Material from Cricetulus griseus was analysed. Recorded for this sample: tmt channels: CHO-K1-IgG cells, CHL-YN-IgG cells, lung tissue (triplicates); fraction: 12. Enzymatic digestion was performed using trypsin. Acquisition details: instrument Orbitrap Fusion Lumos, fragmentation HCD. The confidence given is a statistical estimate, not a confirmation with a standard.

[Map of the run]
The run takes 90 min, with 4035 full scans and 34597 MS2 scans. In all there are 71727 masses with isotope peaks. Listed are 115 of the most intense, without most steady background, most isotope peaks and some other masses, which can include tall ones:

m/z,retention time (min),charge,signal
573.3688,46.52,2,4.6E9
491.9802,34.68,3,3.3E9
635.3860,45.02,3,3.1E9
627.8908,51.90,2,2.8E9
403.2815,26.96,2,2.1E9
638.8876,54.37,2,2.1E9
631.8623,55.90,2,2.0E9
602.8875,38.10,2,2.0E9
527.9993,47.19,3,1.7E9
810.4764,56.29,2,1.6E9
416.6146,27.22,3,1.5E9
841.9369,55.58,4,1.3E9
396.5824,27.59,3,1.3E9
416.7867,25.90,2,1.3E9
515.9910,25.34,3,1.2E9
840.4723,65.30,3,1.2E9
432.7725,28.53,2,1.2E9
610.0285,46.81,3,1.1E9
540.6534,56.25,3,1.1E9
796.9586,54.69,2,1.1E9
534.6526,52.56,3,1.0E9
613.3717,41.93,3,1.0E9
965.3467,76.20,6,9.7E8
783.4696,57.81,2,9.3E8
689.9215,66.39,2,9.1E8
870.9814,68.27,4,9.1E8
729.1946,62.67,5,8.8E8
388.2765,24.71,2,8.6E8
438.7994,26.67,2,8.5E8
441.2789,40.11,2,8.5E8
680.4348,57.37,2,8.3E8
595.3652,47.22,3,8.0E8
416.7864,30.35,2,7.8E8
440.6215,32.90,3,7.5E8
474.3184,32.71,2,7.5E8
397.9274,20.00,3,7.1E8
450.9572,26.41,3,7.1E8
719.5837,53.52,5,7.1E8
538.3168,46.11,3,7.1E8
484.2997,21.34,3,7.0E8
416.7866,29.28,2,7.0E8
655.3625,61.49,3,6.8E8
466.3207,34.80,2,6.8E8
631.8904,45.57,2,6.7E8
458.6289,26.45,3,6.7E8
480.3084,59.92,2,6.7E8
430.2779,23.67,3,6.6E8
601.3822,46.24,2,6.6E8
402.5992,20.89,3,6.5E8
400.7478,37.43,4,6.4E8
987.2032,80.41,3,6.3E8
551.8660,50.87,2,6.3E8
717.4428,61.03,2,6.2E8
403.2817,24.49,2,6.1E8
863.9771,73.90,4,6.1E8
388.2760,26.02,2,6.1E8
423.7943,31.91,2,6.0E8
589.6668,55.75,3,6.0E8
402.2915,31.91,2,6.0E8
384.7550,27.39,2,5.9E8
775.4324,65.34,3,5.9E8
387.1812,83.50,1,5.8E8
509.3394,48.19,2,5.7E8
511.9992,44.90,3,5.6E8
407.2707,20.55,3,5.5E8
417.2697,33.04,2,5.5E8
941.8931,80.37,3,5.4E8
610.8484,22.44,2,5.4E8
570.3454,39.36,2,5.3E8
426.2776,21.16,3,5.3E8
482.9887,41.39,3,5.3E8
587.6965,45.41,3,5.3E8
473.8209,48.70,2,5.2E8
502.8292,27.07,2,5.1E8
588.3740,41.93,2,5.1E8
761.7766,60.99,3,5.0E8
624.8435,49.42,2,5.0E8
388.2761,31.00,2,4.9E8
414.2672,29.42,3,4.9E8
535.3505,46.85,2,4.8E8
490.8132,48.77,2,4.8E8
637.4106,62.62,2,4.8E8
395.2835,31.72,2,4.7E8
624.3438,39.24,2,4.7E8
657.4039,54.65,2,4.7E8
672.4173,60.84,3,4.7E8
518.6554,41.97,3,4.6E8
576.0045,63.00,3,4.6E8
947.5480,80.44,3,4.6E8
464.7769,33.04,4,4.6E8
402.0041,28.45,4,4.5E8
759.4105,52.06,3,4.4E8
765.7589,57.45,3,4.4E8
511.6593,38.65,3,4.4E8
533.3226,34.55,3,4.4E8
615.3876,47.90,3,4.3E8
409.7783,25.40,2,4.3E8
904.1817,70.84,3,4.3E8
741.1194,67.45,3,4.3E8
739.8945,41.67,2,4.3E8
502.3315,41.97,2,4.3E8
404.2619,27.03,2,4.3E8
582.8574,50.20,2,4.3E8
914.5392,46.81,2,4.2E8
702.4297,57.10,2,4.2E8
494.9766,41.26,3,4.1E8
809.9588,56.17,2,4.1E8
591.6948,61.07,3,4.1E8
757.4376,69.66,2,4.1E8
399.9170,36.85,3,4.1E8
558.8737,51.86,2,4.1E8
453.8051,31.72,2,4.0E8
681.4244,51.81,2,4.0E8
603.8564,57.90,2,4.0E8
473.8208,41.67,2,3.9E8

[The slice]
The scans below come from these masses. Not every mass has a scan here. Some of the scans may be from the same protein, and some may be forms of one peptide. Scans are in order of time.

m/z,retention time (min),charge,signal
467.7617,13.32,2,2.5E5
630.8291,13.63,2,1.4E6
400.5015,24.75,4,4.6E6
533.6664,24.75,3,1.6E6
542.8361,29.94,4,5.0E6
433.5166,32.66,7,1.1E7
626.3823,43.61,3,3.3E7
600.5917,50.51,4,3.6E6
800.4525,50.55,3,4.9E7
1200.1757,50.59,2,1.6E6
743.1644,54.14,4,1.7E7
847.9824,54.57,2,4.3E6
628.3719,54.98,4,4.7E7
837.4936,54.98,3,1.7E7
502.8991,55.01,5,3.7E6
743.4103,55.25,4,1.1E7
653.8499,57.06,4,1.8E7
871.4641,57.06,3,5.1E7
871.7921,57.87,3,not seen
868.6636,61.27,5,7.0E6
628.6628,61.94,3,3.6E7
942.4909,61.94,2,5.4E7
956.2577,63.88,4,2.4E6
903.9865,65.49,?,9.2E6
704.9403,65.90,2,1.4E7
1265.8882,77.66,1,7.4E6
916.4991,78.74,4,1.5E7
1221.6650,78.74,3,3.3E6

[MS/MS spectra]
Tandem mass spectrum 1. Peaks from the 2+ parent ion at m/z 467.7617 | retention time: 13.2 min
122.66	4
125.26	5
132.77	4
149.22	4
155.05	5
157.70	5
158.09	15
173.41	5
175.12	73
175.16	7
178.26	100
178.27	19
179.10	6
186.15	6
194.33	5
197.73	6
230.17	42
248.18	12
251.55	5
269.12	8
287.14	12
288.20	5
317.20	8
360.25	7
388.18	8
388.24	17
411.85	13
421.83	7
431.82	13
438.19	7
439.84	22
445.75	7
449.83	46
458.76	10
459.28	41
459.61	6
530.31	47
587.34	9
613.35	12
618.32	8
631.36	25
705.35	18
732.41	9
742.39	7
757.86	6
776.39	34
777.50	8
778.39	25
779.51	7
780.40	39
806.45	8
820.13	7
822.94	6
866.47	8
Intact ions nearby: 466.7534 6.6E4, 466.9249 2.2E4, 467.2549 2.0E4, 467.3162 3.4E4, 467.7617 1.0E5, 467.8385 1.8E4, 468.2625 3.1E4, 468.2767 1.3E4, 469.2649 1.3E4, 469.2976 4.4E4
Peak labels: 175.12 = y1 +R, 618.32 = y6, 317.20 = b1 +[+229.1629]-S, 388.24 = b2 +A, 459.28 = b3 +A, 530.31 = b4 +A, 631.36 = b5 +T, 158.09 = y1-NH3, 287.14 = y2-NH3, 388.18 = y3-NH3, 613.35 = b5-H2O, 742.39 = b6-H2O, 360.25 = a2, 458.76 = precursor-H2O(2+), 230.17 = whole tag
Best match: [+229.1629]-SAAATER, probability 85%
Protein: E3 ubiquitin-protein ligase TRIM47 (Trim47, A0A8C2N5G8)

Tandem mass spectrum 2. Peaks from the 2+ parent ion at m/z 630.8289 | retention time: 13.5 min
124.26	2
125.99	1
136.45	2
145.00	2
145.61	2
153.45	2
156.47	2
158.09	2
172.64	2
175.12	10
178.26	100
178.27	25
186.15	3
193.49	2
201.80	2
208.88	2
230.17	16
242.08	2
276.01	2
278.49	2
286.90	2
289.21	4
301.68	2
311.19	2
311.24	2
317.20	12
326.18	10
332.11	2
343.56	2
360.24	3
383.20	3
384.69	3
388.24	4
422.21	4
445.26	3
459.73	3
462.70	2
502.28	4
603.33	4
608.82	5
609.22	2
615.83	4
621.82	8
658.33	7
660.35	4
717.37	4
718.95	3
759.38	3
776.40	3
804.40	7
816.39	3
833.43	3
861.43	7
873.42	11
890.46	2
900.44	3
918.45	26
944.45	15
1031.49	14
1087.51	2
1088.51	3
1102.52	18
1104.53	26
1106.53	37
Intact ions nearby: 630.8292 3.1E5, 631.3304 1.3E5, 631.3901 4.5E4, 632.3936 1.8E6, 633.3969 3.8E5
Peak labels: 175.12 = y1 +R, 658.33 = y8, 759.38 = y9 +T, 816.39 = y10 +G, 873.42 = y11 +G, 944.45 = y12 +A, 317.20 = b1 +[+229.1629]-S, 388.24 = b2 +A, 445.26 = b3 +G, 502.28 = b4 +G, 603.33 = b5 +T, 660.35 = b6 +G, 717.37 = b7 +G, 804.40 = b8 +S, 861.43 = b9 +G, 918.45 = b10 +G, 158.09 = y1-NH3, 326.18 = y3-NH3, 383.20 = y4-NH3, 900.44 = b10-H2O, 289.21 = a1, 360.24 = a2, 776.40 = a8, 833.43 = a9, 890.46 = a10, 621.82 = precursor-H2O(2+), 230.17 = whole tag
Best match: [+229.1629]-SAGGTGGSGGPAR, probability 99%
Protein: E3 ubiquitin-protein ligase TRIM47 (Trim47, A0A8C2N5G8)

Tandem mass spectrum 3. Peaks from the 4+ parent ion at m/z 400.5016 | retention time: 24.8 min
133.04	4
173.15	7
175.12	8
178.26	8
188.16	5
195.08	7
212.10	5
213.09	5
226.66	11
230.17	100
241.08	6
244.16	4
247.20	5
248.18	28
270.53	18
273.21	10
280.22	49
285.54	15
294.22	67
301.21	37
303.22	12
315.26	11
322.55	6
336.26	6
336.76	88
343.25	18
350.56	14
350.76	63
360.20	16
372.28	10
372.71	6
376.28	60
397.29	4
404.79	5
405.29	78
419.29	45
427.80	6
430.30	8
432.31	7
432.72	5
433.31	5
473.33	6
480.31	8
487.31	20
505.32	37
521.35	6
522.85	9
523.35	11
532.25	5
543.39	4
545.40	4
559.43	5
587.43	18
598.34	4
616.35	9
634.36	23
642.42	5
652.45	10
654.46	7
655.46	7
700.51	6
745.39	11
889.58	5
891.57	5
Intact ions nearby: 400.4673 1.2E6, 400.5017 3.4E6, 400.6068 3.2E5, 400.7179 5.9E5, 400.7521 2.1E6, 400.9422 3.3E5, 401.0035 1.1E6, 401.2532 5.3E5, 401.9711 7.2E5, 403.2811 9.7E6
Peak labels: 376.28 = y1 +K[+229.1629], 505.32 = y2 +E, 634.36 = y3 +E, 587.43 = b1 +[+229.1629]-K[+229.1629], 294.22 = b1(2+), 700.51 = b2 +L, 350.76 = b2(2+), 419.29 = b3(2+) +H, 322.55 = b4(3+) +Q, 487.31 = y2-H2O, 244.16 = y2-H2O(2+), 616.35 = y3-H2O, 745.39 = y4-NH3, 372.71 = y4-H2O(2+), 559.43 = a1, 230.17 = whole tag
Best match: [+229.1629]-K[+229.1629]LHQEEK[+229.1629], probability 99%
Protein: a variant or close relative of Septin (Septin11, A0A9J7J874)

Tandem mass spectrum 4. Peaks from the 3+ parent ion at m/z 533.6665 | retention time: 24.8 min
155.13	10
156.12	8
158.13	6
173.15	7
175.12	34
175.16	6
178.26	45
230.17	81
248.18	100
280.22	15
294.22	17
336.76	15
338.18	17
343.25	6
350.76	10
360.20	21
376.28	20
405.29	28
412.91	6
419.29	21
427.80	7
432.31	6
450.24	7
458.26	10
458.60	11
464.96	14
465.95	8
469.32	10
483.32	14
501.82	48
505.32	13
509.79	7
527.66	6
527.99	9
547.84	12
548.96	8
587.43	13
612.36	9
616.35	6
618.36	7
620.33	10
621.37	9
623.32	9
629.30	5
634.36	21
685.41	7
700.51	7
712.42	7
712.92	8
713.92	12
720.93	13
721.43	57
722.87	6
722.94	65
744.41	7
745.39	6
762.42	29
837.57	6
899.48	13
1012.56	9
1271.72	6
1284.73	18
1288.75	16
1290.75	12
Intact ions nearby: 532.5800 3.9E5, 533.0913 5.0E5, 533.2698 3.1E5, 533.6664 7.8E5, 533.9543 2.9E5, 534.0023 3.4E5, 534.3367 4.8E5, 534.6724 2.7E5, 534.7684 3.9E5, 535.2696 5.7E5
Same neutral mass as scan 3, at another charge and at about the same time. Shared peaks include that scan's b1, b1(2+), b2, b2(2+), b3(2+), y1, y2 and y3.
Peak labels: 376.28 = y1 +K[+229.1629], 505.32 = y2 +E, 634.36 = y3 +E, 762.42 = y4 +Q, 899.48 = y5 +H, 450.24 = y5(2+), 1012.56 = y6 +L, 587.43 = b1 +[+229.1629]-K[+229.1629], 294.22 = b1(2+), 700.51 = b2 +L, 350.76 = b2(2+), 837.57 = b3 +H, 419.29 = b3(2+), 483.32 = b4(2+) +Q, 547.84 = b5(2+) +E, 612.36 = b6(2+) +E, 616.35 = y3-H2O, 744.41 = y4-H2O, 745.39 = y4-NH3, 527.66 = precursor-H2O(3+), 527.99 = precursor-NH3(3+), 230.17 = whole tag
Best match: [+229.1629]-K[+229.1629]LHQEEK[+229.1629], probability 99%
Protein: a variant or close relative of Septin (Septin11, A0A9J7J874)

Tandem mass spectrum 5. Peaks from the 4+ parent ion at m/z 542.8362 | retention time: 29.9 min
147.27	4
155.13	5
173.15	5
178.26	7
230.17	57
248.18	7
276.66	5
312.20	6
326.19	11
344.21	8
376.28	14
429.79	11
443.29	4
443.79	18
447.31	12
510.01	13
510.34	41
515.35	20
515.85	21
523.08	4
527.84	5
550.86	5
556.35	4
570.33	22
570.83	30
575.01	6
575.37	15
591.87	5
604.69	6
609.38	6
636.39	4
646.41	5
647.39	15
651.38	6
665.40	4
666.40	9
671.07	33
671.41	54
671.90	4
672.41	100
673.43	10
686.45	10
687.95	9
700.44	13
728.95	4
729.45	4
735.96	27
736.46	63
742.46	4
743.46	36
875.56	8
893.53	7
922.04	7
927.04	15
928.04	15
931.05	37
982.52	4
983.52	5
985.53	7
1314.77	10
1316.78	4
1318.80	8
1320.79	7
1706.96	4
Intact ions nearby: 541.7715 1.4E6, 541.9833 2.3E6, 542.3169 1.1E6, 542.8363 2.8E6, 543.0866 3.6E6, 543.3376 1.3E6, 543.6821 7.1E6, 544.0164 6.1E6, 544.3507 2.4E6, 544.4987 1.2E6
Peak labels: 376.28 = y1 +K[+229.1629], 447.31 = y2 +A, 575.37 = y3 +Q, 515.35 = y5(2+) +K[+229.1629]P, 344.21 = b2 +[+229.1629]-GG, 570.33 = b7(2+), 230.17 = whole tag, 515.85 = y5(2+) iso1, 570.83 = b7(2+) iso1
Best match: [+229.1629]-GGPPK[+229.1629]EDK[+229.1629]PQAK[+229.1629], probability 85%
Protein: WD repeat-containing protein 46 (Wdr46, A0A9J7J6X9)

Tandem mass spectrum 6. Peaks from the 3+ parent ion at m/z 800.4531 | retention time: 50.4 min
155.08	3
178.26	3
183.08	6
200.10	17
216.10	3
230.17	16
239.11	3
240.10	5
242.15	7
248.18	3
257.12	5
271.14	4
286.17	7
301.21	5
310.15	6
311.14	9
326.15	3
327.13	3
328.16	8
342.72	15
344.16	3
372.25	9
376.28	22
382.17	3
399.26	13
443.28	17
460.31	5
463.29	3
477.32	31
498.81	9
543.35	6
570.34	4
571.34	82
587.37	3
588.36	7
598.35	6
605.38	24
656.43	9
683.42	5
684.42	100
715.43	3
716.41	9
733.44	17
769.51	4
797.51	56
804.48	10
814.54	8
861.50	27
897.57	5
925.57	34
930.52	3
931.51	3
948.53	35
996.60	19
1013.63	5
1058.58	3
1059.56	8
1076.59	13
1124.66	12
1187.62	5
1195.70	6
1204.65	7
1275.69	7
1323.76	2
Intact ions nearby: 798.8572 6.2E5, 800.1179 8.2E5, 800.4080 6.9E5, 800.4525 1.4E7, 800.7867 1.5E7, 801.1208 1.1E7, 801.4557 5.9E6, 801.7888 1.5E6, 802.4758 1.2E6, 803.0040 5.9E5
Peak labels: 376.28 = y1 +K[+229.1629], 477.32 = y2 +T, 605.38 = y3 +Q, 733.44 = y4 +Q, 804.48 = y5 +A, 861.50 = y6 +G, 948.53 = y7 +S, 1076.59 = y8 +Q, 1204.65 = y9 +Q, 1275.69 = y10 +A, 301.21 = b1 +[+229.1629]-A, 372.25 = b2 +A, 443.28 = b3 +A, 571.34 = b4 +Q, 684.42 = b5 +L, 797.51 = b6 +L, 925.57 = b7 +Q, 996.60 = b8 +A, 1124.66 = b9 +Q, 1195.70 = b10 +A, 1323.76 = b11 +Q, 587.37 = y3-H2O, 588.36 = y3-NH3, 715.43 = y4-H2O, 716.41 = y4-NH3, 930.52 = y7-H2O, 931.51 = y7-NH3, 1058.58 = y8-H2O, 1059.56 = y8-NH3, 1187.62 = y9-NH3, 543.35 = a4, 656.43 = a5, 769.51 = a6, 897.57 = a7, 200.10 = internal-AQ, 216.10 = internal-QS, 242.15 = internal-QL, 257.12 = internal-QQ, 271.14 = internal-AAQ, 326.15 = internal-QQS-H2O, 328.16 = internal-QAQ, 344.16 = internal-QQS, 230.17 = whole tag
Best match: [+229.1629]-AAAQLLQAQAQQSGAQQTK[+229.1629], probability 99%
Protein: Septin (Septin11, A0A9J7J874)

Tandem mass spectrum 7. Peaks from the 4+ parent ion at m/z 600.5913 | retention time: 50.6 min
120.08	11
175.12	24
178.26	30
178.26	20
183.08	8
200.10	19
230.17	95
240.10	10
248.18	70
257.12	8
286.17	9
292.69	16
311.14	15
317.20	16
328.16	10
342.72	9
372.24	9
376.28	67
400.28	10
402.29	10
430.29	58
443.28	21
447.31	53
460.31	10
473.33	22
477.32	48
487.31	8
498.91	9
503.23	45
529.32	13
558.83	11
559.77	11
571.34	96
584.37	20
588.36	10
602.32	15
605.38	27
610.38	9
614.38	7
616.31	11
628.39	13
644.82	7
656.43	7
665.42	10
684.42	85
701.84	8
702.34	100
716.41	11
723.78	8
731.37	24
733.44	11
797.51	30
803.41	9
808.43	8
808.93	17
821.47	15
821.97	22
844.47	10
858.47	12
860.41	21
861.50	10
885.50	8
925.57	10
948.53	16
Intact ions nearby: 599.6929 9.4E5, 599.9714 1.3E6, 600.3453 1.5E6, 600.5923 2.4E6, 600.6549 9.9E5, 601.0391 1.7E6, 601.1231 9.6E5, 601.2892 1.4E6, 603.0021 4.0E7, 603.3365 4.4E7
Same neutral mass as scan 6, at another charge and at about the same time. Shared peaks include scan 6's b6, b7, y1, y2, y3, y4, y6 and y7.
Peak labels: 376.28 = y1 +K[+229.1629], 477.32 = y2 +T, 605.38 = y3 +Q, 733.44 = y4 +Q, 861.50 = y6 +GA, 948.53 = y7 +S, 858.47 = y14(2+), 372.24 = b2 +[+229.1629]-AA, 443.28 = b3 +A, 571.34 = b4 +Q, 684.42 = b5 +L, 797.51 = b6 +L, 925.57 = b7 +Q, 588.36 = y3-NH3, 716.41 = y4-NH3, 844.47 = y6-NH3, 656.43 = a5, 257.12 = internal-GAQ, 328.16 = internal-QAQ, 230.17 = whole tag
Best match: [+229.1629]-AAAQLLQAQAQQSGAQQTK[+229.1629], probability 99%
Protein: Septin (Septin11, A0A9J7J874)

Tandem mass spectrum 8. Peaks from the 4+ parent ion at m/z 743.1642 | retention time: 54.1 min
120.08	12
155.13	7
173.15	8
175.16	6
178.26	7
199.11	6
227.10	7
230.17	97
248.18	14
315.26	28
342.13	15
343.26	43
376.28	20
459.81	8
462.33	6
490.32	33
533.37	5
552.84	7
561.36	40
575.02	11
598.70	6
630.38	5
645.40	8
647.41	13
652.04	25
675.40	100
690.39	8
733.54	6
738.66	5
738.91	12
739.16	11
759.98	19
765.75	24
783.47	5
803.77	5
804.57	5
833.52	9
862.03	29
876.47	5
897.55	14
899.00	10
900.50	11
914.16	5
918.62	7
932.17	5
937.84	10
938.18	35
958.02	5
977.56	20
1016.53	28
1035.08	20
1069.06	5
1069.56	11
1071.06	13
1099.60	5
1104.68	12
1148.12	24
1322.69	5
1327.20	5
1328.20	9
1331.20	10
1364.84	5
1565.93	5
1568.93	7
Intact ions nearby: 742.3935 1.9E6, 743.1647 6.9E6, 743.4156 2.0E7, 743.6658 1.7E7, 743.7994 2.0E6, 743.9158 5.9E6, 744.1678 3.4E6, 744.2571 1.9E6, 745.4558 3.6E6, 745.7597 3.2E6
Peak labels: 376.28 = y1 +K[+229.1629], 733.54 = y2 +K[+229.1629], 804.57 = y3 +A, 918.62 = y4 +N, 459.81 = y4(2+), 1104.68 = y6 +GE, 552.84 = y6(2+), 759.98 = y8(2+) +GK[+229.1629], 833.52 = y9(2+) +F, 862.03 = y10(2+) +G, 575.02 = y10(3+), 897.55 = y11(2+) +A, 598.70 = y11(3+), 977.56 = y12(2+) +C[+57.0215], 652.04 = y12(3+), 1035.08 = y13(2+) +D, 690.39 = y13(3+), 1099.60 = y14(2+) +E, 1148.12 = y15(2+) +P, 765.75 = y15(3+), 803.77 = y16(3+) +N, 876.47 = y18(3+) +FA, 343.26 = b1 +[+229.1629]-I, 490.32 = b2 +F, 561.36 = b3 +A, 675.40 = b4 +N, 1016.53 = b7 +PED, 315.26 = a1, 462.33 = a2, 533.37 = a3, 647.41 = a4, 738.66 = precursor-H2O(4+), 738.91 = precursor-NH3(4+), 199.11 = internal-PE-CO, 227.10 = internal-PE, 342.13 = internal-PED, 120.08 = F immonium, 230.17 = whole tag, 739.16 = precursor-NH3(4+) iso1
Best match: [+229.1629]-IFANPEDC[+57.0215]AGFGK[+229.1629]GENAK[+229.1629]K[+229.1629], probability 99%
Protein: Microsomal glutathione S-transferase 1 (H671_8g19410, A0A061HWY0)

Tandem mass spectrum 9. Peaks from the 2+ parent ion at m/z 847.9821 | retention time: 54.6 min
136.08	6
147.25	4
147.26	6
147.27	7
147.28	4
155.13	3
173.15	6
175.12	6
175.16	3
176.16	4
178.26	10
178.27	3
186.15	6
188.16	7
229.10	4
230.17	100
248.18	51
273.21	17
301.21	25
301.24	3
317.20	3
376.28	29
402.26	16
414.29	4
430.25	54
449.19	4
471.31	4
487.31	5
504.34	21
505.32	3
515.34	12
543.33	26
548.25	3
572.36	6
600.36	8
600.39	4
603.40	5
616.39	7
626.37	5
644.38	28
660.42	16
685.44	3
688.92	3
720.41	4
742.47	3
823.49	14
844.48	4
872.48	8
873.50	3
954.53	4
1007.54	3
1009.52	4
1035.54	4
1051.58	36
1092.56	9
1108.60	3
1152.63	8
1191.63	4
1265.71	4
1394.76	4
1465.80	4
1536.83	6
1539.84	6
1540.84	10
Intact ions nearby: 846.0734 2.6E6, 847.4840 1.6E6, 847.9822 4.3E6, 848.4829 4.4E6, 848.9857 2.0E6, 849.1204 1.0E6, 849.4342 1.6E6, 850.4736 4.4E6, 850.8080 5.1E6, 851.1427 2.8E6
Peak labels: 376.28 = y1 +K[+229.1629], 504.34 = y2 +Q, 603.40 = y3 +V, 660.42 = y4 +G, 823.49 = y5 +Y, 954.53 = y6 +M, 1051.58 = y7 +P, 1152.63 = y8 +T, 1265.71 = y9 +I, 1394.76 = y10 +E, 301.21 = b1 +[+229.1629]-A, 430.25 = b2 +E, 543.33 = b3 +I, 644.38 = b4 +T, 872.48 = b6 +PM, 1035.54 = b7 +Y, 1092.56 = b8 +G, 1191.63 = b9 +V, 487.31 = y2-NH3, 626.37 = b4-H2O, 273.21 = a1, 402.26 = a2, 515.34 = a3, 616.39 = a4, 844.48 = a6, 1007.54 = a7, 229.10 = internal-PM, 449.19 = internal-PMYG, 548.25 = internal-PMYGV, 136.08 = Y immonium, 230.17 = whole tag
Best match: [+229.1629]-AEITPMYGVQK[+229.1629], probability 99%
Protein: Growth hormone-inducible transmembrane protein (Ghitm, G3HLR4)

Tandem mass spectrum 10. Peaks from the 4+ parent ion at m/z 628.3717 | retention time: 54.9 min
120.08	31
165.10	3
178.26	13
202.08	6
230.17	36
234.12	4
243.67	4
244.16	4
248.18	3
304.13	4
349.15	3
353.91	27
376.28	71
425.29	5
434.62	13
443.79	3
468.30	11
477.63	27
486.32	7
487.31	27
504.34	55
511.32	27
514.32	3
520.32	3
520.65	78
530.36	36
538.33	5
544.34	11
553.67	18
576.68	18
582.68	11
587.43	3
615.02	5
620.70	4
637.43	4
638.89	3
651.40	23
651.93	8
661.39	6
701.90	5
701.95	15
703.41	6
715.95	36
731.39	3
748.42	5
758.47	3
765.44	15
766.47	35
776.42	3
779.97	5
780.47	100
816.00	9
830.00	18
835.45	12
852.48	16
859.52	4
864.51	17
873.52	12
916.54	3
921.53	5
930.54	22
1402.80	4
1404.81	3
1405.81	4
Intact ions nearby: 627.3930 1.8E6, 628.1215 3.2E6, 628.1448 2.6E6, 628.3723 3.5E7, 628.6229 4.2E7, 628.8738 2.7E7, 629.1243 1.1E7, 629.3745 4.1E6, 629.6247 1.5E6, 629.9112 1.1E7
Peak labels: 376.28 = y1 +K[+229.1629], 504.34 = y2 +Q, 651.40 = y3 +F, 765.44 = y4 +N, 852.48 = y5 +S, 587.43 = b1 +[+229.1629]-K[+229.1629], 530.36 = b3(2+) +K[+229.1629]D, 353.91 = b3(3+), 434.62 = b5(3+) +LE, 715.95 = b6(2+) +E, 477.63 = b6(3+), 780.47 = b7(2+) +E, 520.65 = b7(3+), 830.00 = b8(2+) +V, 553.67 = b8(3+), 873.52 = b9(2+) +S, 582.68 = b9(3+), 930.54 = b10(2+) +N, 620.70 = b10(3+), 486.32 = y2-H2O, 487.31 = y2-NH3, 244.16 = y2-NH3(2+), 748.42 = y4-NH3, 835.45 = y5-NH3, 864.51 = b9-H2O(2+), 921.53 = b10-H2O(2+), 202.08 = internal-SN, 349.15 = internal-SNF, 120.08 = F immonium, 230.17 = whole tag
Best match: [+229.1629]-K[+229.1629]K[+229.1629]DLEEEVSNFQK[+229.1629], probability 99%
Protein: Septin (Septin11, A0A9J7J874)

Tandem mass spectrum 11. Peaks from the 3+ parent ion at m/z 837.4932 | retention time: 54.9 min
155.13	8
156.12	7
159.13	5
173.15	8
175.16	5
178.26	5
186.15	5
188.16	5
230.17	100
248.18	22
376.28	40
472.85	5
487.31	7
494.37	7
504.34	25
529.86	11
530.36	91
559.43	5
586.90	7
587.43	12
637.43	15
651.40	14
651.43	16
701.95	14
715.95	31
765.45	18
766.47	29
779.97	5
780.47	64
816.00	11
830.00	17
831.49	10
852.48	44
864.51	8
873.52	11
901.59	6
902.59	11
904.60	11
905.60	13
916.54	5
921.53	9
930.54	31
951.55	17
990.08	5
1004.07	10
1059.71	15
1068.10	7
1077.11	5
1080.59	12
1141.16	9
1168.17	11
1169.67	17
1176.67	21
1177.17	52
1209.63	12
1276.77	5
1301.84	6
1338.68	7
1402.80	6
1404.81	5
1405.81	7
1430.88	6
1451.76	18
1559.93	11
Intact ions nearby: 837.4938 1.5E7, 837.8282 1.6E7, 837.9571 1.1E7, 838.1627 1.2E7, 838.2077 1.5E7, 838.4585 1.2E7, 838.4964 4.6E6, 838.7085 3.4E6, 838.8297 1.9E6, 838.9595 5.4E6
The same neutral mass as scan 10, in a different charge state and at about the same time. Shared peaks include scan 10's b8(2+), b9(2+), b10(2+), y1, y2, y3, y4 and y5.
Peak labels: 376.28 = y1 +K[+229.1629], 504.34 = y2 +Q, 651.40 = y3 +F, 765.45 = y4 +N, 852.48 = y5 +S, 951.55 = y6 +V, 1080.59 = y7 +E, 1209.63 = y8 +E, 1338.68 = y9 +E, 1451.76 = y10 +L, 587.43 = b1 +[+229.1629]-K[+229.1629], 472.85 = b2(2+) +K[+229.1629], 1059.71 = b3 +D, 530.36 = b3(2+), 586.90 = b4(2+) +L, 1301.84 = b5 +E, 651.43 = b5(2+), 1430.88 = b6 +E, 715.95 = b6(2+), 1559.93 = b7 +E, 780.47 = b7(2+), 830.00 = b8(2+) +V, 873.52 = b9(2+) +S, 930.54 = b10(2+) +N, 1004.07 = b11(2+) +F, 1068.10 = b12(2+) +Q, 487.31 = y2-NH3, 864.51 = b9-H2O(2+), 921.53 = b10-H2O(2+), 559.43 = a1, 831.49 = precursor-H2O(3+), 230.17 = whole tag
Best match: [+229.1629]-K[+229.1629]K[+229.1629]DLEEEVSNFQK[+229.1629], probability 99%
Protein: Septin (Septin11, A0A9J7J874)

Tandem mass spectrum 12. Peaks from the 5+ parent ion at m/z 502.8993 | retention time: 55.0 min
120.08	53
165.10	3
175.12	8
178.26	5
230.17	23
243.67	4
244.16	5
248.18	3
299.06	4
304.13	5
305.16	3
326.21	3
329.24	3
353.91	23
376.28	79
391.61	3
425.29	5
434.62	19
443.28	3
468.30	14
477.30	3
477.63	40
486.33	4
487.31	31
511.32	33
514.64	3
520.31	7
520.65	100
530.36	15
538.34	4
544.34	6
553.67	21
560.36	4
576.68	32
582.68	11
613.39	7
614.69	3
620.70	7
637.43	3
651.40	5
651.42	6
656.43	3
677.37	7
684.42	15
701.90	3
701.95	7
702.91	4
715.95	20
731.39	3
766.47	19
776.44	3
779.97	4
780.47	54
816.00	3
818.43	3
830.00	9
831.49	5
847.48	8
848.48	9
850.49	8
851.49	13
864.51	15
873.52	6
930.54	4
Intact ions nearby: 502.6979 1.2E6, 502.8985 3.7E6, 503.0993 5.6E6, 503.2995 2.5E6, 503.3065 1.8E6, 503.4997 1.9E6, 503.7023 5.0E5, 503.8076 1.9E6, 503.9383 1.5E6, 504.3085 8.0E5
Same neutral mass as scan 11, at another charge and at about the same time. The peaks in common include scan 11's b5(2+), b6(2+), b7(2+), b8(2+), b9(2+), b10(2+), y1 and y3.
Peak labels: 376.28 = y1 +K[+229.1629], 651.40 = y3 +FQ, 326.21 = y3(2+), 530.36 = b3(2+) +[+229.1629]-K[+229.1629]K[+229.1629]D, 353.91 = b3(3+), 391.61 = b4(3+) +L, 651.42 = b5(2+) +E, 434.62 = b5(3+), 715.95 = b6(2+) +E, 477.63 = b6(3+), 780.47 = b7(2+) +E, 520.65 = b7(3+), 830.00 = b8(2+) +V, 553.67 = b8(3+), 873.52 = b9(2+) +S, 582.68 = b9(3+), 930.54 = b10(2+) +N, 620.70 = b10(3+), 486.33 = y2-H2O, 487.31 = y2-NH3, 244.16 = y2-NH3(2+), 864.51 = b9-H2O(2+), 120.08 = F immonium, 230.17 = whole tag
Best match: [+229.1629]-K[+229.1629]K[+229.1629]DLEEEVSNFQK[+229.1629], probability 99%
Protein: Septin (Septin11, A0A9J7J874)

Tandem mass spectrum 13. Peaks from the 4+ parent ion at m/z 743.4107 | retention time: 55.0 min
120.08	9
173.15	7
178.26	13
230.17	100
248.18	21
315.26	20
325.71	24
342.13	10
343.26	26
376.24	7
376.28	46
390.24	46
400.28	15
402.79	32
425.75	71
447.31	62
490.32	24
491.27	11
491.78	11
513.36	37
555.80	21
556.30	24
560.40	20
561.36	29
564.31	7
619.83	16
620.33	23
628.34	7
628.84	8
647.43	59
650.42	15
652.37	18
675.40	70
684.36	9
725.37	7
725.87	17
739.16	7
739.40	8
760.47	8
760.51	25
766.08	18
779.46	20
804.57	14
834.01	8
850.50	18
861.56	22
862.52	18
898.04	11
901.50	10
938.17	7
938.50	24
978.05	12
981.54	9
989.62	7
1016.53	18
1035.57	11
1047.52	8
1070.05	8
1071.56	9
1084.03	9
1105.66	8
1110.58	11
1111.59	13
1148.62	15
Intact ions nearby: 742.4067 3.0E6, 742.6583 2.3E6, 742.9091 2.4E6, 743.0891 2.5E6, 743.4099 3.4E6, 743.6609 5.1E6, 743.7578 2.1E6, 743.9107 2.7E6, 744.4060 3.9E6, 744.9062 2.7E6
Compared with scan 8, the neutral mass is about 0.99 Da heavier. The peaks in common include scan 8's b1, b2, b3, b4, b7, y1 and y3. Shifted by that mass, divided by the ion's charge: scan 8's y6 to 1105.66, y8(2+) to 760.47, y9(2+) to 834.01, y10(2+) to 862.52, y11(2+) to 898.04.
Peak labels: 376.28 = y1 +K[+229.1629], 804.57 = y3 +AK[+229.1629], 402.79 = y3(2+), 1105.66 = y6 +GEN[+0.9840], 760.47 = y8(2+) +GK[+229.1629], 834.01 = y9(2+) +F, 862.52 = y10(2+) +G, 898.04 = y11(2+) +A, 978.05 = y12(2+) +C[+57.0215], 652.37 = y12(3+), 1035.57 = y13(2+) +D, 1148.62 = y15(2+) +PE, 766.08 = y15(3+), 343.26 = b1 +[+229.1629]-I, 490.32 = b2 +F, 561.36 = b3 +A, 675.40 = b4 +N, 901.50 = b6 +PE, 1016.53 = b7 +D, 1084.03 = b16(2+), 315.26 = a1, 739.16 = precursor-NH3(4+), 342.13 = internal-PED, 120.08 = F immonium, 230.17 = whole tag, 739.40 = precursor-NH3(4+) iso1
Best match: [+229.1629]-IFANPEDC[+57.0215]AGFGK[+229.1629]GEN[+0.9840]AK[+229.1629]K[+229.1629], probability 98%
Protein: Microsomal glutathione S-transferase 1 (H671_8g19410, A0A061HWY0)

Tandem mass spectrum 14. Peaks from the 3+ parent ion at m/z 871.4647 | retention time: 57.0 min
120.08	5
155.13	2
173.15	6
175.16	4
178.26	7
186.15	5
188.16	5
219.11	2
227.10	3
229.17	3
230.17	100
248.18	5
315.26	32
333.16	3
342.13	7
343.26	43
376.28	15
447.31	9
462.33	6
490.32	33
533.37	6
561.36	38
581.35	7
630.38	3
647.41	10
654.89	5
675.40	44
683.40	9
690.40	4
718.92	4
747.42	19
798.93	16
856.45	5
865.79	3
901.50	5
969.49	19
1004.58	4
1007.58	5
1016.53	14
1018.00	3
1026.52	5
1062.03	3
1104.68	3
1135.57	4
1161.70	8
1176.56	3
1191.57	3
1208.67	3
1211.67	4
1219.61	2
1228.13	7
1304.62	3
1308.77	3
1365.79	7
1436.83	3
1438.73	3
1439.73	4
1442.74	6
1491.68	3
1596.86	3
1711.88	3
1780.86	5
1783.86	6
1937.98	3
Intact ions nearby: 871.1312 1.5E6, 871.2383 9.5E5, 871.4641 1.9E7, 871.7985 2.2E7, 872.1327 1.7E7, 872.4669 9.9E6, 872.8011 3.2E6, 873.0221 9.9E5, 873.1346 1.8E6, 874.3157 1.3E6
Against scan 8, the neutral mass is about 357.26 Da lighter. The peaks in common include that scan's b1, b2, b3, b4, b7 and y1. Moved by the same mass, divided by the ion's charge: scan 8's y3 to 447.31 (y2 here), y6 to 747.42 (y5 here), y8(2+) to 581.35 (y7(2+) here), y9(2+) to 654.89 (y8(2+) here), y10(2+) to 683.40 (y9(2+) here).
Peak labels: 376.28 = y1 +K[+229.1629], 447.31 = y2 +A, 690.40 = y4 +EN, 747.42 = y5 +G, 1104.68 = y6 +K[+229.1629], 1161.70 = y7 +G, 581.35 = y7(2+), 1308.77 = y8 +F, 654.89 = y8(2+), 1365.79 = y9 +G, 683.40 = y9(2+), 1436.83 = y10 +A, 718.92 = y10(2+), 1596.86 = y11 +C[+57.0215], 798.93 = y11(2+), 1711.88 = y12 +D, 856.45 = y12(2+), 1937.98 = y14 +PE, 969.49 = y14(2+), 1062.03 = y16(2+) +AN, 1135.57 = y17(2+) +F, 343.26 = b1 +[+229.1629]-I, 490.32 = b2 +F, 561.36 = b3 +A, 675.40 = b4 +N, 901.50 = b6 +PE, 1016.53 = b7 +D, 1176.56 = b8 +C[+57.0215], 1304.62 = b10 +AG, 1026.52 = b15(2+), 1491.68 = b12-NH3, 1018.00 = b15-NH3(2+), 315.26 = a1, 462.33 = a2, 533.37 = a3, 647.41 = a4, 865.79 = precursor-NH3(3+), 219.11 = internal-FA, 227.10 = internal-PE, 333.16 = internal-FAN, 342.13 = internal-PED, 120.08 = F immonium, 230.17 = whole tag
Best match: [+229.1629]-IFANPEDC[+57.0215]AGFGK[+229.1629]GENAK[+229.1629], probability 99%
Protein: Microsomal glutathione S-transferase 1 (H671_8g19410, A0A061HWY0)

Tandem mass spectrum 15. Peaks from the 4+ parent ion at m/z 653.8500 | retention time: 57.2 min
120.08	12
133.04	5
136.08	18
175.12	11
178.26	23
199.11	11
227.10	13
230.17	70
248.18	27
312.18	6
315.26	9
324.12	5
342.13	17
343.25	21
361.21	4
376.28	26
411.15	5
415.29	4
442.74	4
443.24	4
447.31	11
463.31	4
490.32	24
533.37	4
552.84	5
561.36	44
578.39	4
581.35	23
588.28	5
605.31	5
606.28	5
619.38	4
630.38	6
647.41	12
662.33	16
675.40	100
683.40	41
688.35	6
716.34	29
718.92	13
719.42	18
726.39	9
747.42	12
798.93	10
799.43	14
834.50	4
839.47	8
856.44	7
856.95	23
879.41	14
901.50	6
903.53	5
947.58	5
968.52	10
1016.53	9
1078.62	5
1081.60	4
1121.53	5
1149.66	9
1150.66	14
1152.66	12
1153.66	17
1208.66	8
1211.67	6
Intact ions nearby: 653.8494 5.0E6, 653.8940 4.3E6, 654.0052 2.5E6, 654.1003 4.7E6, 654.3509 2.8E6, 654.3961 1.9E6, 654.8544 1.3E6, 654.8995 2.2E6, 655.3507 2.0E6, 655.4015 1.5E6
Same neutral mass as scan 14, at another charge and at about the same time. Recurring here: that scan's y1, y2, y5, y7(2+), y9(2+), y10(2+), y11(2+) and y12(2+).
Peak labels: 376.28 = y1 +K[+229.1629], 447.31 = y2 +A, 747.42 = y5 +GEN, 552.84 = y6(2+) +K[+229.1629], 581.35 = y7(2+) +G, 683.40 = y9(2+) +GF, 718.92 = y10(2+) +A, 798.93 = y11(2+) +C[+57.0215], 856.44 = y12(2+) +D, 343.25 = b1 +[+229.1629]-I, 490.32 = b2 +F, 561.36 = b3 +A, 675.40 = b4 +N, 901.50 = b6 +PE, 1016.53 = b7 +D, 315.26 = a1, 533.37 = a3, 647.41 = a4, 199.11 = internal-PE-CO, 227.10 = internal-PE, 324.12 = internal-PED-H2O, 342.13 = internal-PED, 415.29 = internal-GK[+229.1629], 619.38 = internal-GFGK[+229.1629], 120.08 = F immonium, 133.04 = C(cam) immonium, 230.17 = whole tag, 719.42 = y10(2+) iso1, 799.43 = y11(2+) iso1
Best match: [+229.1629]-IFANPEDC[+57.0215]AGFGK[+229.1629]GENAK[+229.1629], probability 99%
Protein: Microsomal glutathione S-transferase 1 (H671_8g19410, A0A061HWY0)

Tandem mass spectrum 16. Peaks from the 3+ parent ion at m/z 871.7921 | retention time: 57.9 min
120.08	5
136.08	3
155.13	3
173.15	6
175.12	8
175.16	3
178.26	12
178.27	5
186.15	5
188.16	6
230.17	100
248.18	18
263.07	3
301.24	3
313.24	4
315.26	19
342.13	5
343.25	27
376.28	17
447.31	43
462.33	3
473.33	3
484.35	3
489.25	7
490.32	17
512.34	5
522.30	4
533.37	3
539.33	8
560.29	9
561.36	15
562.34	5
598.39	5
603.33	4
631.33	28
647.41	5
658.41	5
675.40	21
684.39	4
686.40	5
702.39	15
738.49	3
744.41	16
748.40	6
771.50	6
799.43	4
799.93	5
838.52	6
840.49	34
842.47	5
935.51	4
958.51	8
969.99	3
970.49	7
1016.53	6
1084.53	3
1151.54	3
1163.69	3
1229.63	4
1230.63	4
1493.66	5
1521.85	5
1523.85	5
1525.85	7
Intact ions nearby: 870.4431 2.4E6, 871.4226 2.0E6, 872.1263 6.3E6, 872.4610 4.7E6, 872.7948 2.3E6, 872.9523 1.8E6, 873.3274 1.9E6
Against scan 14, this peptide measures about 0.98 Da heavier. Shared peaks include scan 14's b1, b2, b3, b4, b7, y1 and y2. Shifted by that mass, divided by the ion's charge: scan 14's y5 to 748.40, y11(2+) to 799.43, y14(2+) to 969.99.
Peak labels: 376.28 = y1 +K[+229.1629], 447.31 = y2 +A, 562.34 = y3 +N[+0.9840], 748.40 = y5 +GE, 799.43 = y11(2+), 969.99 = y14(2+) +PED, 343.25 = b1 +[+229.1629]-I, 490.32 = b2 +F, 561.36 = b3 +A, 675.40 = b4 +N, 1016.53 = b7 +PED, 315.26 = a1, 462.33 = a2, 533.37 = a3, 647.41 = a4, 342.13 = internal-PED, 120.08 = F immonium, 230.17 = whole tag, 799.93 = y11(2+) iso1, 970.49 = y14(2+) iso1
Best match: [+229.1629]-IFANPEDC[+57.0215]AGFGK[+229.1629]GEN[+0.9840]AK[+229.1629], probability 99%
Protein: Microsomal glutathione S-transferase 1 (H671_8g19410, A0A061HWY0)

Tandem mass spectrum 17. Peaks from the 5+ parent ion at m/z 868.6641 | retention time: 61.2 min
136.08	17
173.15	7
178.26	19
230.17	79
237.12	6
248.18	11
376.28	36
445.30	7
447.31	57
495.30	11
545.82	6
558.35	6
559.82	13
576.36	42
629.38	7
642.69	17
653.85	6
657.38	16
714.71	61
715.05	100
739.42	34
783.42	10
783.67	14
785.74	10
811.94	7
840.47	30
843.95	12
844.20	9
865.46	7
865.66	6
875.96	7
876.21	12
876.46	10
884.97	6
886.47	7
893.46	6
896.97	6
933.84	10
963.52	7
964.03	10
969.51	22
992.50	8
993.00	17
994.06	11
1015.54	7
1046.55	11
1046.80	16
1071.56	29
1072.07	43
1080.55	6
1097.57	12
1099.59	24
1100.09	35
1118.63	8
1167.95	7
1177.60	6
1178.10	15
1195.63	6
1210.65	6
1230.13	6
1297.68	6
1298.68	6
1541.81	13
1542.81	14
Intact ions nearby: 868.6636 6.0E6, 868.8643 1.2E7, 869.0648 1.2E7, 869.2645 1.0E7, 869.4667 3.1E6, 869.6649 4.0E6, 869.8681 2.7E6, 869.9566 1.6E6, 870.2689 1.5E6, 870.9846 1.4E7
Peak labels: 376.28 = y1 +K[+229.1629], 447.31 = y2 +A, 576.36 = y3 +E, 739.42 = y4 +Y, 840.47 = y5 +T, 969.51 = y6 +E, 1097.57 = y7 +Q, 1210.65 = y8 +L, 1297.68 = y9 +S, 1541.81 = y11 +PF, 1099.59 = y15(2+), 495.30 = b4(2+), 1118.63 = b5 +E, 559.82 = b5(2+), 653.85 = b7(2+) +MG, 963.52 = b10(2+) +FK[+229.1629]D, 642.69 = b10(3+), 1071.56 = b12(2+) +TD, 714.71 = b12(3+), 1177.60 = b14(2+) +PD, 558.35 = y3-H2O, 1080.55 = y7-NH3, 445.30 = internal-SK[+229.1629], 657.38 = internal-PDSK[+229.1629], 136.08 = Y immonium, 230.17 = whole tag, 715.05 = b12(3+) iso1, 964.03 = b10(2+) iso1, 1072.07 = b12(2+) iso1, 1100.09 = y15(2+) iso1, 1178.10 = b14(2+) iso1, 1298.68 = y9 iso1, 1542.81 = y11 iso1
Best match: [+229.1629]-C[+57.0215]K[+229.1629]LEEMGFK[+229.1629]DTDPDSK[+229.1629]PFSLQETYEAK[+229.1629], probability 99%
Protein: Septin (Septin11, A0A9J7J874)

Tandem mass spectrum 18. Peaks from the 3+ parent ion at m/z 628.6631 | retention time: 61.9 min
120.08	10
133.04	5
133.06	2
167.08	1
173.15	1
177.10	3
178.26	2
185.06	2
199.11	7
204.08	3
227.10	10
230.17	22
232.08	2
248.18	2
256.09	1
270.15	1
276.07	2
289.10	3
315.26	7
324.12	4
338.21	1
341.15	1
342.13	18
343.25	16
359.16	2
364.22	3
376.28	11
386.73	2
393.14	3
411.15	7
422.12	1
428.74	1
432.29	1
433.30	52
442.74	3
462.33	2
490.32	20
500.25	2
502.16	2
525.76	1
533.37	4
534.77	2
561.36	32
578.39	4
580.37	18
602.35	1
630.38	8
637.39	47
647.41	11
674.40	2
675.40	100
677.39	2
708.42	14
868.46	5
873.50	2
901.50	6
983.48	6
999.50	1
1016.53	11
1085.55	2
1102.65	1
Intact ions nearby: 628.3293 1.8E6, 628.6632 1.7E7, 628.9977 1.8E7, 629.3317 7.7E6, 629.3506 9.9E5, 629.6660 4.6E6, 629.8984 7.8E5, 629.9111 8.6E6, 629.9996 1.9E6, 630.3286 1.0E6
Against scan 15, the neutral mass is about 728.40 Da lighter. Shared peaks include that scan's b1, b2, b3, b4, b6, b7 and y1.
Peak labels: 376.28 = y1 +K[+229.1629], 433.30 = y2 +G, 580.37 = y3 +F, 637.39 = y4 +G, 708.42 = y5 +A, 868.46 = y6 +C[+57.0215], 983.48 = y7 +D, 343.25 = b1 +[+229.1629]-I, 490.32 = b2 +F, 561.36 = b3 +A, 675.40 = b4 +N, 901.50 = b6 +PE, 1016.53 = b7 +D, 999.50 = b7-NH3, 315.26 = a1, 462.33 = a2, 533.37 = a3, 647.41 = a4, 873.50 = a6, 199.11 = internal-PE-CO, 204.08 = internal-C[+57.0215]A-CO, 227.10 = internal-PE, 232.08 = internal-C[+57.0215]A, 276.07 = internal-DC[+57.0215], 289.10 = internal-C[+57.0215]AG, 324.12 = internal-PED-H2O, 341.15 = internal-NPE, 342.13 = internal-PED, 502.16 = internal-PEDC[+57.0215], 120.08 = F immonium, 133.04 = C(cam) immonium, 230.17 = whole tag
Best match: [+229.1629]-IFANPEDC[+57.0215]AGFGK[+229.1629], probability 99%
Protein: Microsomal glutathione S-transferase 1 (H671_8g19410, A0A061HWY0)

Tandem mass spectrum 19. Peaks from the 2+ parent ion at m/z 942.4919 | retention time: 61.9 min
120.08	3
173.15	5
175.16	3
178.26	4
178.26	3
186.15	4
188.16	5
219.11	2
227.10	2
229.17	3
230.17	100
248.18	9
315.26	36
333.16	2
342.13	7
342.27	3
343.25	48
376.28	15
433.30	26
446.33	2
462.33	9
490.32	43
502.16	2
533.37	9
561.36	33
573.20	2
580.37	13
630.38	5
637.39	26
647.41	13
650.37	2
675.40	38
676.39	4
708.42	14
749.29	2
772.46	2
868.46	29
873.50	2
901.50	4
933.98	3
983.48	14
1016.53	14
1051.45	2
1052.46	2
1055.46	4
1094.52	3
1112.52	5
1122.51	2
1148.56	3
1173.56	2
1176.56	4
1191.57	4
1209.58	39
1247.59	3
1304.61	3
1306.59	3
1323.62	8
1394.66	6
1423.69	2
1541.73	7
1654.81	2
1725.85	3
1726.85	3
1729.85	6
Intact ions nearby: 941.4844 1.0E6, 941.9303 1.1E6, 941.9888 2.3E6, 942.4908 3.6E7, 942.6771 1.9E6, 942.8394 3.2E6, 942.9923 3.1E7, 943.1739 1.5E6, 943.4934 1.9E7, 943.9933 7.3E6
The same neutral mass as scan 18, at another charge and at about the same time. Recurring here: scan 18's b7, y1, y2, y3, y4, y5, y6 and y7.
Peak labels: 376.28 = y1 +K[+229.1629], 433.30 = y2 +G, 580.37 = y3 +F, 637.39 = y4 +G, 708.42 = y5 +A, 868.46 = y6 +C[+57.0215], 983.48 = y7 +D, 1112.52 = y8 +E, 1209.58 = y9 +P, 1323.62 = y10 +N, 1394.66 = y11 +A, 1541.73 = y12 +F, 343.25 = b1 +[+229.1629]-I, 490.32 = b2 +F, 561.36 = b3 +A, 675.40 = b4 +N, 772.46 = b5 +P, 901.50 = b6 +E, 1016.53 = b7 +D, 1176.56 = b8 +C[+57.0215], 1247.59 = b9 +A, 1304.61 = b10 +G, 1094.52 = y8-H2O, 1191.57 = y9-H2O, 1306.59 = y10-NH3, 315.26 = a1, 462.33 = a2, 533.37 = a3, 647.41 = a4, 873.50 = a6, 1148.56 = a8, 933.98 = precursor-NH3(2+), 219.11 = internal-FA, 227.10 = internal-PE, 333.16 = internal-FAN, 342.13 = internal-PED, 502.16 = internal-PEDC[+57.0215], 573.20 = internal-PEDC[+57.0215]A, 120.08 = F immonium, 230.17 = whole tag
Best match: [+229.1629]-IFANPEDC[+57.0215]AGFGK[+229.1629], probability 99%
Protein: Microsomal glutathione S-transferase 1 (H671_8g19410, A0A061HWY0)

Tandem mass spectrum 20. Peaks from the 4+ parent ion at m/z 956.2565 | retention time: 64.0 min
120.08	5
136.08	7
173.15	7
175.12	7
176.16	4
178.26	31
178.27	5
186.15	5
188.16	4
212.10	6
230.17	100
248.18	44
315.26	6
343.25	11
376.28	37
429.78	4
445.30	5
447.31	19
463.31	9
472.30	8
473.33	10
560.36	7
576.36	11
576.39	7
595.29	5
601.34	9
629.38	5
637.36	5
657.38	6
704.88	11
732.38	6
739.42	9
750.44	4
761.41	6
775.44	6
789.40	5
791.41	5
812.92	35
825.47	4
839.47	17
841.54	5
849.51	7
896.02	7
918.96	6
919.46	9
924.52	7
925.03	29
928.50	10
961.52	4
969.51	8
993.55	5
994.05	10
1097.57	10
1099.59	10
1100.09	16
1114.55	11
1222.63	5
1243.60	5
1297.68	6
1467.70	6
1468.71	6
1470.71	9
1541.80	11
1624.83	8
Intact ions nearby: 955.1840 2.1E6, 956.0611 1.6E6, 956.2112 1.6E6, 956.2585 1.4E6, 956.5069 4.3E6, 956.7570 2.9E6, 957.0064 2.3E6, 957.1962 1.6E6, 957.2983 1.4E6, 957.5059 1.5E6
Against scan 17, this peptide measures about 517.29 Da lighter. Recurring here: scan 17's y2, y3, y4, y6, y7, y9, y11 and y15(2+). Moved by the same mass, divided by the ion's charge: scan 17's b5 to 601.34 (b3 here), b10(2+) to 704.88 (b8(2+) here), b12(2+) to 812.92 (b10(2+) here), b14(2+) to 918.96 (b12(2+) here).
Peak labels: 376.28 = y1 +K[+229.1629], 447.31 = y2 +A, 576.36 = y3 +E, 739.42 = y4 +Y, 969.51 = y6 +ET, 1097.57 = y7 +Q, 1297.68 = y9 +SL, 1541.80 = y11 +PF, 993.55 = y13(2+) +SK[+229.1629], 1099.59 = y15(2+) +PD, 343.25 = b1 +[+229.1629]-L, 472.30 = b2 +E, 601.34 = b3 +E, 732.38 = b4 +M, 789.40 = b5 +G, 704.88 = b8(2+) +FK[+229.1629]D, 1624.83 = b10 +TD, 812.92 = b10(2+), 918.96 = b12(2+) +PD, 315.26 = a1, 761.41 = a5, 657.38 = internal-PDSK[+229.1629], 120.08 = F immonium, 136.08 = Y immonium, 230.17 = whole tag, 919.46 = b12(2+) iso1, 994.05 = y13(2+) iso1, 1100.09 = y15(2+) iso1
Best match: [+229.1629]-LEEMGFK[+229.1629]DTDPDSK[+229.1629]PFSLQETYEAK[+229.1629], probability 99%
Protein: Septin (Septin11, A0A9J7J874)

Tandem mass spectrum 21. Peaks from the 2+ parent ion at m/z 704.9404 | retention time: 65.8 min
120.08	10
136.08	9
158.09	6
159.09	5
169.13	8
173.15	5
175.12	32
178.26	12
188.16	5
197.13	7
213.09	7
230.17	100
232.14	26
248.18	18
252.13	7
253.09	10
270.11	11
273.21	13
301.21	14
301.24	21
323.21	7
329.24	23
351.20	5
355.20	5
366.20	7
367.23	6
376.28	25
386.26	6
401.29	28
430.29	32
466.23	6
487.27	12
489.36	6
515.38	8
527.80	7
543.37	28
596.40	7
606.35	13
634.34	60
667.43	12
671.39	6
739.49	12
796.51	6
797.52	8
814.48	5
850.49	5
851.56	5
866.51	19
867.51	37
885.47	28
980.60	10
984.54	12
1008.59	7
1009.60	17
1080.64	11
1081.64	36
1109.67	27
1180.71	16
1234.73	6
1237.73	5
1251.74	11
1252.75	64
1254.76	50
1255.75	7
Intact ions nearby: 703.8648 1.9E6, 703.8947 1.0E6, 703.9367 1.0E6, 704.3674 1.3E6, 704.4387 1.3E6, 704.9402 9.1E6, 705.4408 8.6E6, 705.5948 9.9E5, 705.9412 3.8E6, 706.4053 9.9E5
Peak labels: 175.12 = y1 +R, 401.29 = y3 +IL, 866.51 = y8, 1080.64 = y10 +TL, 329.24 = b1 +[+229.1629]-V, 430.29 = b2 +T, 543.37 = b3 +L, 739.49 = b5 +PV, 796.51 = b6 +G, 1008.59 = b8 +PD, 158.09 = y1-NH3, 301.24 = a1, 515.38 = a3, 980.60 = a8, 270.11 = internal-GPD, 351.20 = internal-PVGP, 367.23 = internal-LPVG, 466.23 = internal-PVGPD, 230.17 = whole tag
Best match: [+229.1629]-VTLPVGPDILR, probability 99%
Protein: Myelin and lymphocyte protein-like isoform 1 (H671_21744, A0A061HUF6)

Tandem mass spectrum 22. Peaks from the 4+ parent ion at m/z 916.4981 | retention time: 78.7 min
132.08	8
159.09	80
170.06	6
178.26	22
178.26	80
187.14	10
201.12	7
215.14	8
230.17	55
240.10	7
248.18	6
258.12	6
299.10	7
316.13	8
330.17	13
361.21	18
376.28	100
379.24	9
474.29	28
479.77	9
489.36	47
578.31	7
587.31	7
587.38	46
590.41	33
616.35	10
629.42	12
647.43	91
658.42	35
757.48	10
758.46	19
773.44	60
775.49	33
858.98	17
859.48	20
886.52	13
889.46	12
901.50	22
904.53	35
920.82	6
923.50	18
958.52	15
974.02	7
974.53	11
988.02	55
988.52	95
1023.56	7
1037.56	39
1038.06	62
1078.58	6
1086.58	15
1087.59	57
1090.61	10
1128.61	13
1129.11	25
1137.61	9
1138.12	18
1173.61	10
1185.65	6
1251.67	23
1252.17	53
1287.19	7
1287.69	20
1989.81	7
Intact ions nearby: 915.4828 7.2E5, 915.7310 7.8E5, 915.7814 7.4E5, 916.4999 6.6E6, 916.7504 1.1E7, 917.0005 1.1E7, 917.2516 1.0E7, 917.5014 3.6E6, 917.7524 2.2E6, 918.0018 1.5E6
Peak labels: 376.28 = y1 +K[+229.1629], 489.36 = y2 +L, 590.41 = y3 +T, 647.43 = y4 +G, 775.49 = y5 +Q, 904.53 = y6 +E, 1090.61 = y7 +W, 974.02 = y15(2+), 361.21 = b1 +[+229.1629]-M, 474.29 = b2 +L, 587.38 = b3 +L, 658.42 = b4 +A, 773.44 = b5 +D, 901.50 = b6 +Q, 958.52 = b7 +G, 1086.58 = b8 +Q, 1173.61 = b9 +S, 858.98 = b11(2+) +WK[+229.1629], 923.50 = b12(2+) +E, 988.02 = b13(2+) +E, 1037.56 = b14(2+) +V, 1137.61 = b16(2+) +VT, 1251.67 = b18(2+) +LD, 1287.19 = b19(2+) +A, 629.42 = y4-H2O, 757.48 = y5-H2O, 758.46 = y5-NH3, 379.24 = y5-H2O(2+), 886.52 = y6-H2O, 1078.58 = b15-NH3(2+), 1128.61 = b16-H2O(2+), 1129.11 = b16-NH3(2+), 1185.65 = b17-NH3(2+), 187.14 = internal-TL-CO, 201.12 = internal-VT, 215.14 = internal-TL, 258.12 = internal-AW, 316.13 = internal-WE, 330.17 = internal-TLD, 616.35 = internal-K[+229.1629]EE, 159.09 = W immonium, 230.17 = whole tag, 859.48 = b11(2+) iso1, 974.53 = y15(2+) iso1, 988.52 = b13(2+) iso1, 1038.06 = b14(2+) iso1, 1138.12 = b16(2+) iso1, 1252.17 = b18(2+) iso1, 1287.69 = b19(2+) iso1
Best match: [+229.1629]-MLLADQGQSWK[+229.1629]EEVVTLDAWEQGTLK[+229.1629], probability 99%
Protein: Glutathione S-transferase (A0A8C2QI34)

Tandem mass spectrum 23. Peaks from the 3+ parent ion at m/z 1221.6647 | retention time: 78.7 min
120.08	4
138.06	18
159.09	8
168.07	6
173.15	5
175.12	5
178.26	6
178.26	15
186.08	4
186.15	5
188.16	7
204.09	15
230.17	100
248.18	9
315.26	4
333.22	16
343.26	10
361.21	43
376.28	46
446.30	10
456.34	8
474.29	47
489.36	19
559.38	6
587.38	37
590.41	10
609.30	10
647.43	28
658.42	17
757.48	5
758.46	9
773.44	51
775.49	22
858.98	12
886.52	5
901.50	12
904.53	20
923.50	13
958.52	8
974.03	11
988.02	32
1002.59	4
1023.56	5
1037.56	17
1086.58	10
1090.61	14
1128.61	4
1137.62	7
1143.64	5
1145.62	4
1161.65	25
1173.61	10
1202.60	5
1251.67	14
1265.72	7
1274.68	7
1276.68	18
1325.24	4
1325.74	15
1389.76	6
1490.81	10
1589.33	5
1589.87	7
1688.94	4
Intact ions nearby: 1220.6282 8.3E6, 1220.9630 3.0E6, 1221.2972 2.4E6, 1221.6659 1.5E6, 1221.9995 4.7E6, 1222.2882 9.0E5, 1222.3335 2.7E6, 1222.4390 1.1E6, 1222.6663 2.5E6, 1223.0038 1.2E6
Same neutral mass as scan 22, at another charge and at about the same time. Shared peaks include scan 22's y1, y2, y3, y4, y5, y6, y7 and y15(2+).
Peak labels: 376.28 = y1 +K[+229.1629], 489.36 = y2 +L, 590.41 = y3 +T, 647.43 = y4 +G, 775.49 = y5 +Q, 904.53 = y6 +E, 1090.61 = y7 +W, 1161.65 = y8 +A, 1276.68 = y9 +D, 1389.76 = y10 +L, 1490.81 = y11 +T, 1589.87 = y12 +V, 1688.94 = y13 +V, 974.03 = y15(2+) +EE, 361.21 = b1 +[+229.1629]-M, 474.29 = b2 +L, 587.38 = b3 +L, 658.42 = b4 +A, 773.44 = b5 +D, 901.50 = b6 +Q, 958.52 = b7 +G, 1086.58 = b8 +Q, 1173.61 = b9 +S, 858.98 = b11(2+) +WK[+229.1629], 923.50 = b12(2+) +E, 988.02 = b13(2+) +E, 1037.56 = b14(2+) +V, 1137.62 = b16(2+) +VT, 1251.67 = b18(2+) +LD, 757.48 = y5-H2O, 758.46 = y5-NH3, 886.52 = y6-H2O, 1143.64 = y8-H2O, 1128.61 = b16-H2O(2+), 333.22 = a1, 446.30 = a2, 559.38 = a3, 1145.62 = a9, 159.09 = W immonium, 230.17 = whole tag
Best match: [+229.1629]-MLLADQGQSWK[+229.1629]EEVVTLDAWEQGTLK[+229.1629], probability 99%
Protein: Glutathione S-transferase (A0A8C2QI34)

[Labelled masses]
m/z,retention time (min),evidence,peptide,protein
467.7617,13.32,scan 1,[+229.1629]-SAAATER,Trim47
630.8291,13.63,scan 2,[+229.1629]-SAGGTGGSGGPAR,Trim47
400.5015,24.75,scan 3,[+229.1629]-K[+229.1629]LHQEEK[+229.1629],a variant or close relative of Septin11
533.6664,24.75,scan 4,[+229.1629]-K[+229.1629]LHQEEK[+229.1629],a variant or close relative of Septin11
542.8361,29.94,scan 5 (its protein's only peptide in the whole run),[+229.1629]-GGPPK[+229.1629]EDK[+229.1629]PQAK[+229.1629],Wdr46 (rests on one peptide)
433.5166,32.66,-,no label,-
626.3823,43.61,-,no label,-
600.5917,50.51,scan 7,[+229.1629]-AAAQLLQAQAQQSGAQQTK[+229.1629],Septin11
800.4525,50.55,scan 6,[+229.1629]-AAAQLLQAQAQQSGAQQTK[+229.1629],Septin11
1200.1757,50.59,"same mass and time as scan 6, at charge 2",[+229.1629]-AAAQLLQAQAQQSGAQQTK[+229.1629],Septin11
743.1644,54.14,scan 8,[+229.1629]-IFANPEDC[+57.0215]AGFGK[+229.1629]GENAK[+229.1629]K[+229.1629],Microsomal glutathione S-transferase 1 (A0A061HWY0)
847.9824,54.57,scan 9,[+229.1629]-AEITPMYGVQK[+229.1629],Ghitm
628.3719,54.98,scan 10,[+229.1629]-K[+229.1629]K[+229.1629]DLEEEVSNFQK[+229.1629],Septin11
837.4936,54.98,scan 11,[+229.1629]-K[+229.1629]K[+229.1629]DLEEEVSNFQK[+229.1629],Septin11
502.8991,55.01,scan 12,[+229.1629]-K[+229.1629]K[+229.1629]DLEEEVSNFQK[+229.1629],Septin11
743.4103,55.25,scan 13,[+229.1629]-IFANPEDC[+57.0215]AGFGK[+229.1629]GEN[+0.9840]AK[+229.1629]K[+229.1629],Microsomal glutathione S-transferase 1 (A0A061HWY0)
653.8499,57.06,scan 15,[+229.1629]-IFANPEDC[+57.0215]AGFGK[+229.1629]GENAK[+229.1629],Microsomal glutathione S-transferase 1 (A0A061HWY0)
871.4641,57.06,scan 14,[+229.1629]-IFANPEDC[+57.0215]AGFGK[+229.1629]GENAK[+229.1629],Microsomal glutathione S-transferase 1 (A0A061HWY0)
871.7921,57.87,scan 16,[+229.1629]-IFANPEDC[+57.0215]AGFGK[+229.1629]GEN[+0.9840]AK[+229.1629],Microsomal glutathione S-transferase 1 (A0A061HWY0)
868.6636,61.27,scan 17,[+229.1629]-C[+57.0215]K[+229.1629]LEEMGFK[+229.1629]DTDPDSK[+229.1629]PFSLQETYEAK[+229.1629],Septin11
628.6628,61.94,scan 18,[+229.1629]-IFANPEDC[+57.0215]AGFGK[+229.1629],Microsomal glutathione S-transferase 1 (A0A061HWY0)
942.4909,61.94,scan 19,[+229.1629]-IFANPEDC[+57.0215]AGFGK[+229.1629],Microsomal glutathione S-transferase 1 (A0A061HWY0)
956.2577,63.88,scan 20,[+229.1629]-LEEMGFK[+229.1629]DTDPDSK[+229.1629]PFSLQETYEAK[+229.1629],Septin11
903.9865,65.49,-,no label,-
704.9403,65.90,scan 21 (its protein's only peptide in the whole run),[+229.1629]-VTLPVGPDILR,Myelin and lymphocyte protein-like isoform 1 (A0A061HUF6) (rests on one peptide)
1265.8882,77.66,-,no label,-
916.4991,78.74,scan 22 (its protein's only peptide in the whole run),[+229.1629]-MLLADQGQSWK[+229.1629]EEVVTLDAWEQGTLK[+229.1629],Glutathione S-transferase (A0A8C2QI34) (rests on one peptide)
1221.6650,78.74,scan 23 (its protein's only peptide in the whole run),[+229.1629]-MLLADQGQSWK[+229.1629]EEVVTLDAWEQGTLK[+229.1629],Glutathione S-transferase (A0A8C2QI34) (rests on one peptide)

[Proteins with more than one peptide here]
- Scans 1 and 2: 2 peptides of E3 ubiquitin-protein ligase TRIM47 (Trim47, A0A8C2N5G8). These scans cover residues 41-53 and 261-267 of its 641 residues.
- Scans 3, 4, 6, 7, 10, 11, 12, 17 and 20: 5 peptides of Septin (Septin11, A0A9J7J874) or of its close relatives.
- Scans 8, 13, 14, 15, 16, 18 and 19: 3 peptides of Microsomal glutathione S-transferase 1 (H671_8g19410, A0A061HWY0). These scans cover residues 134-152 of its 246 residues.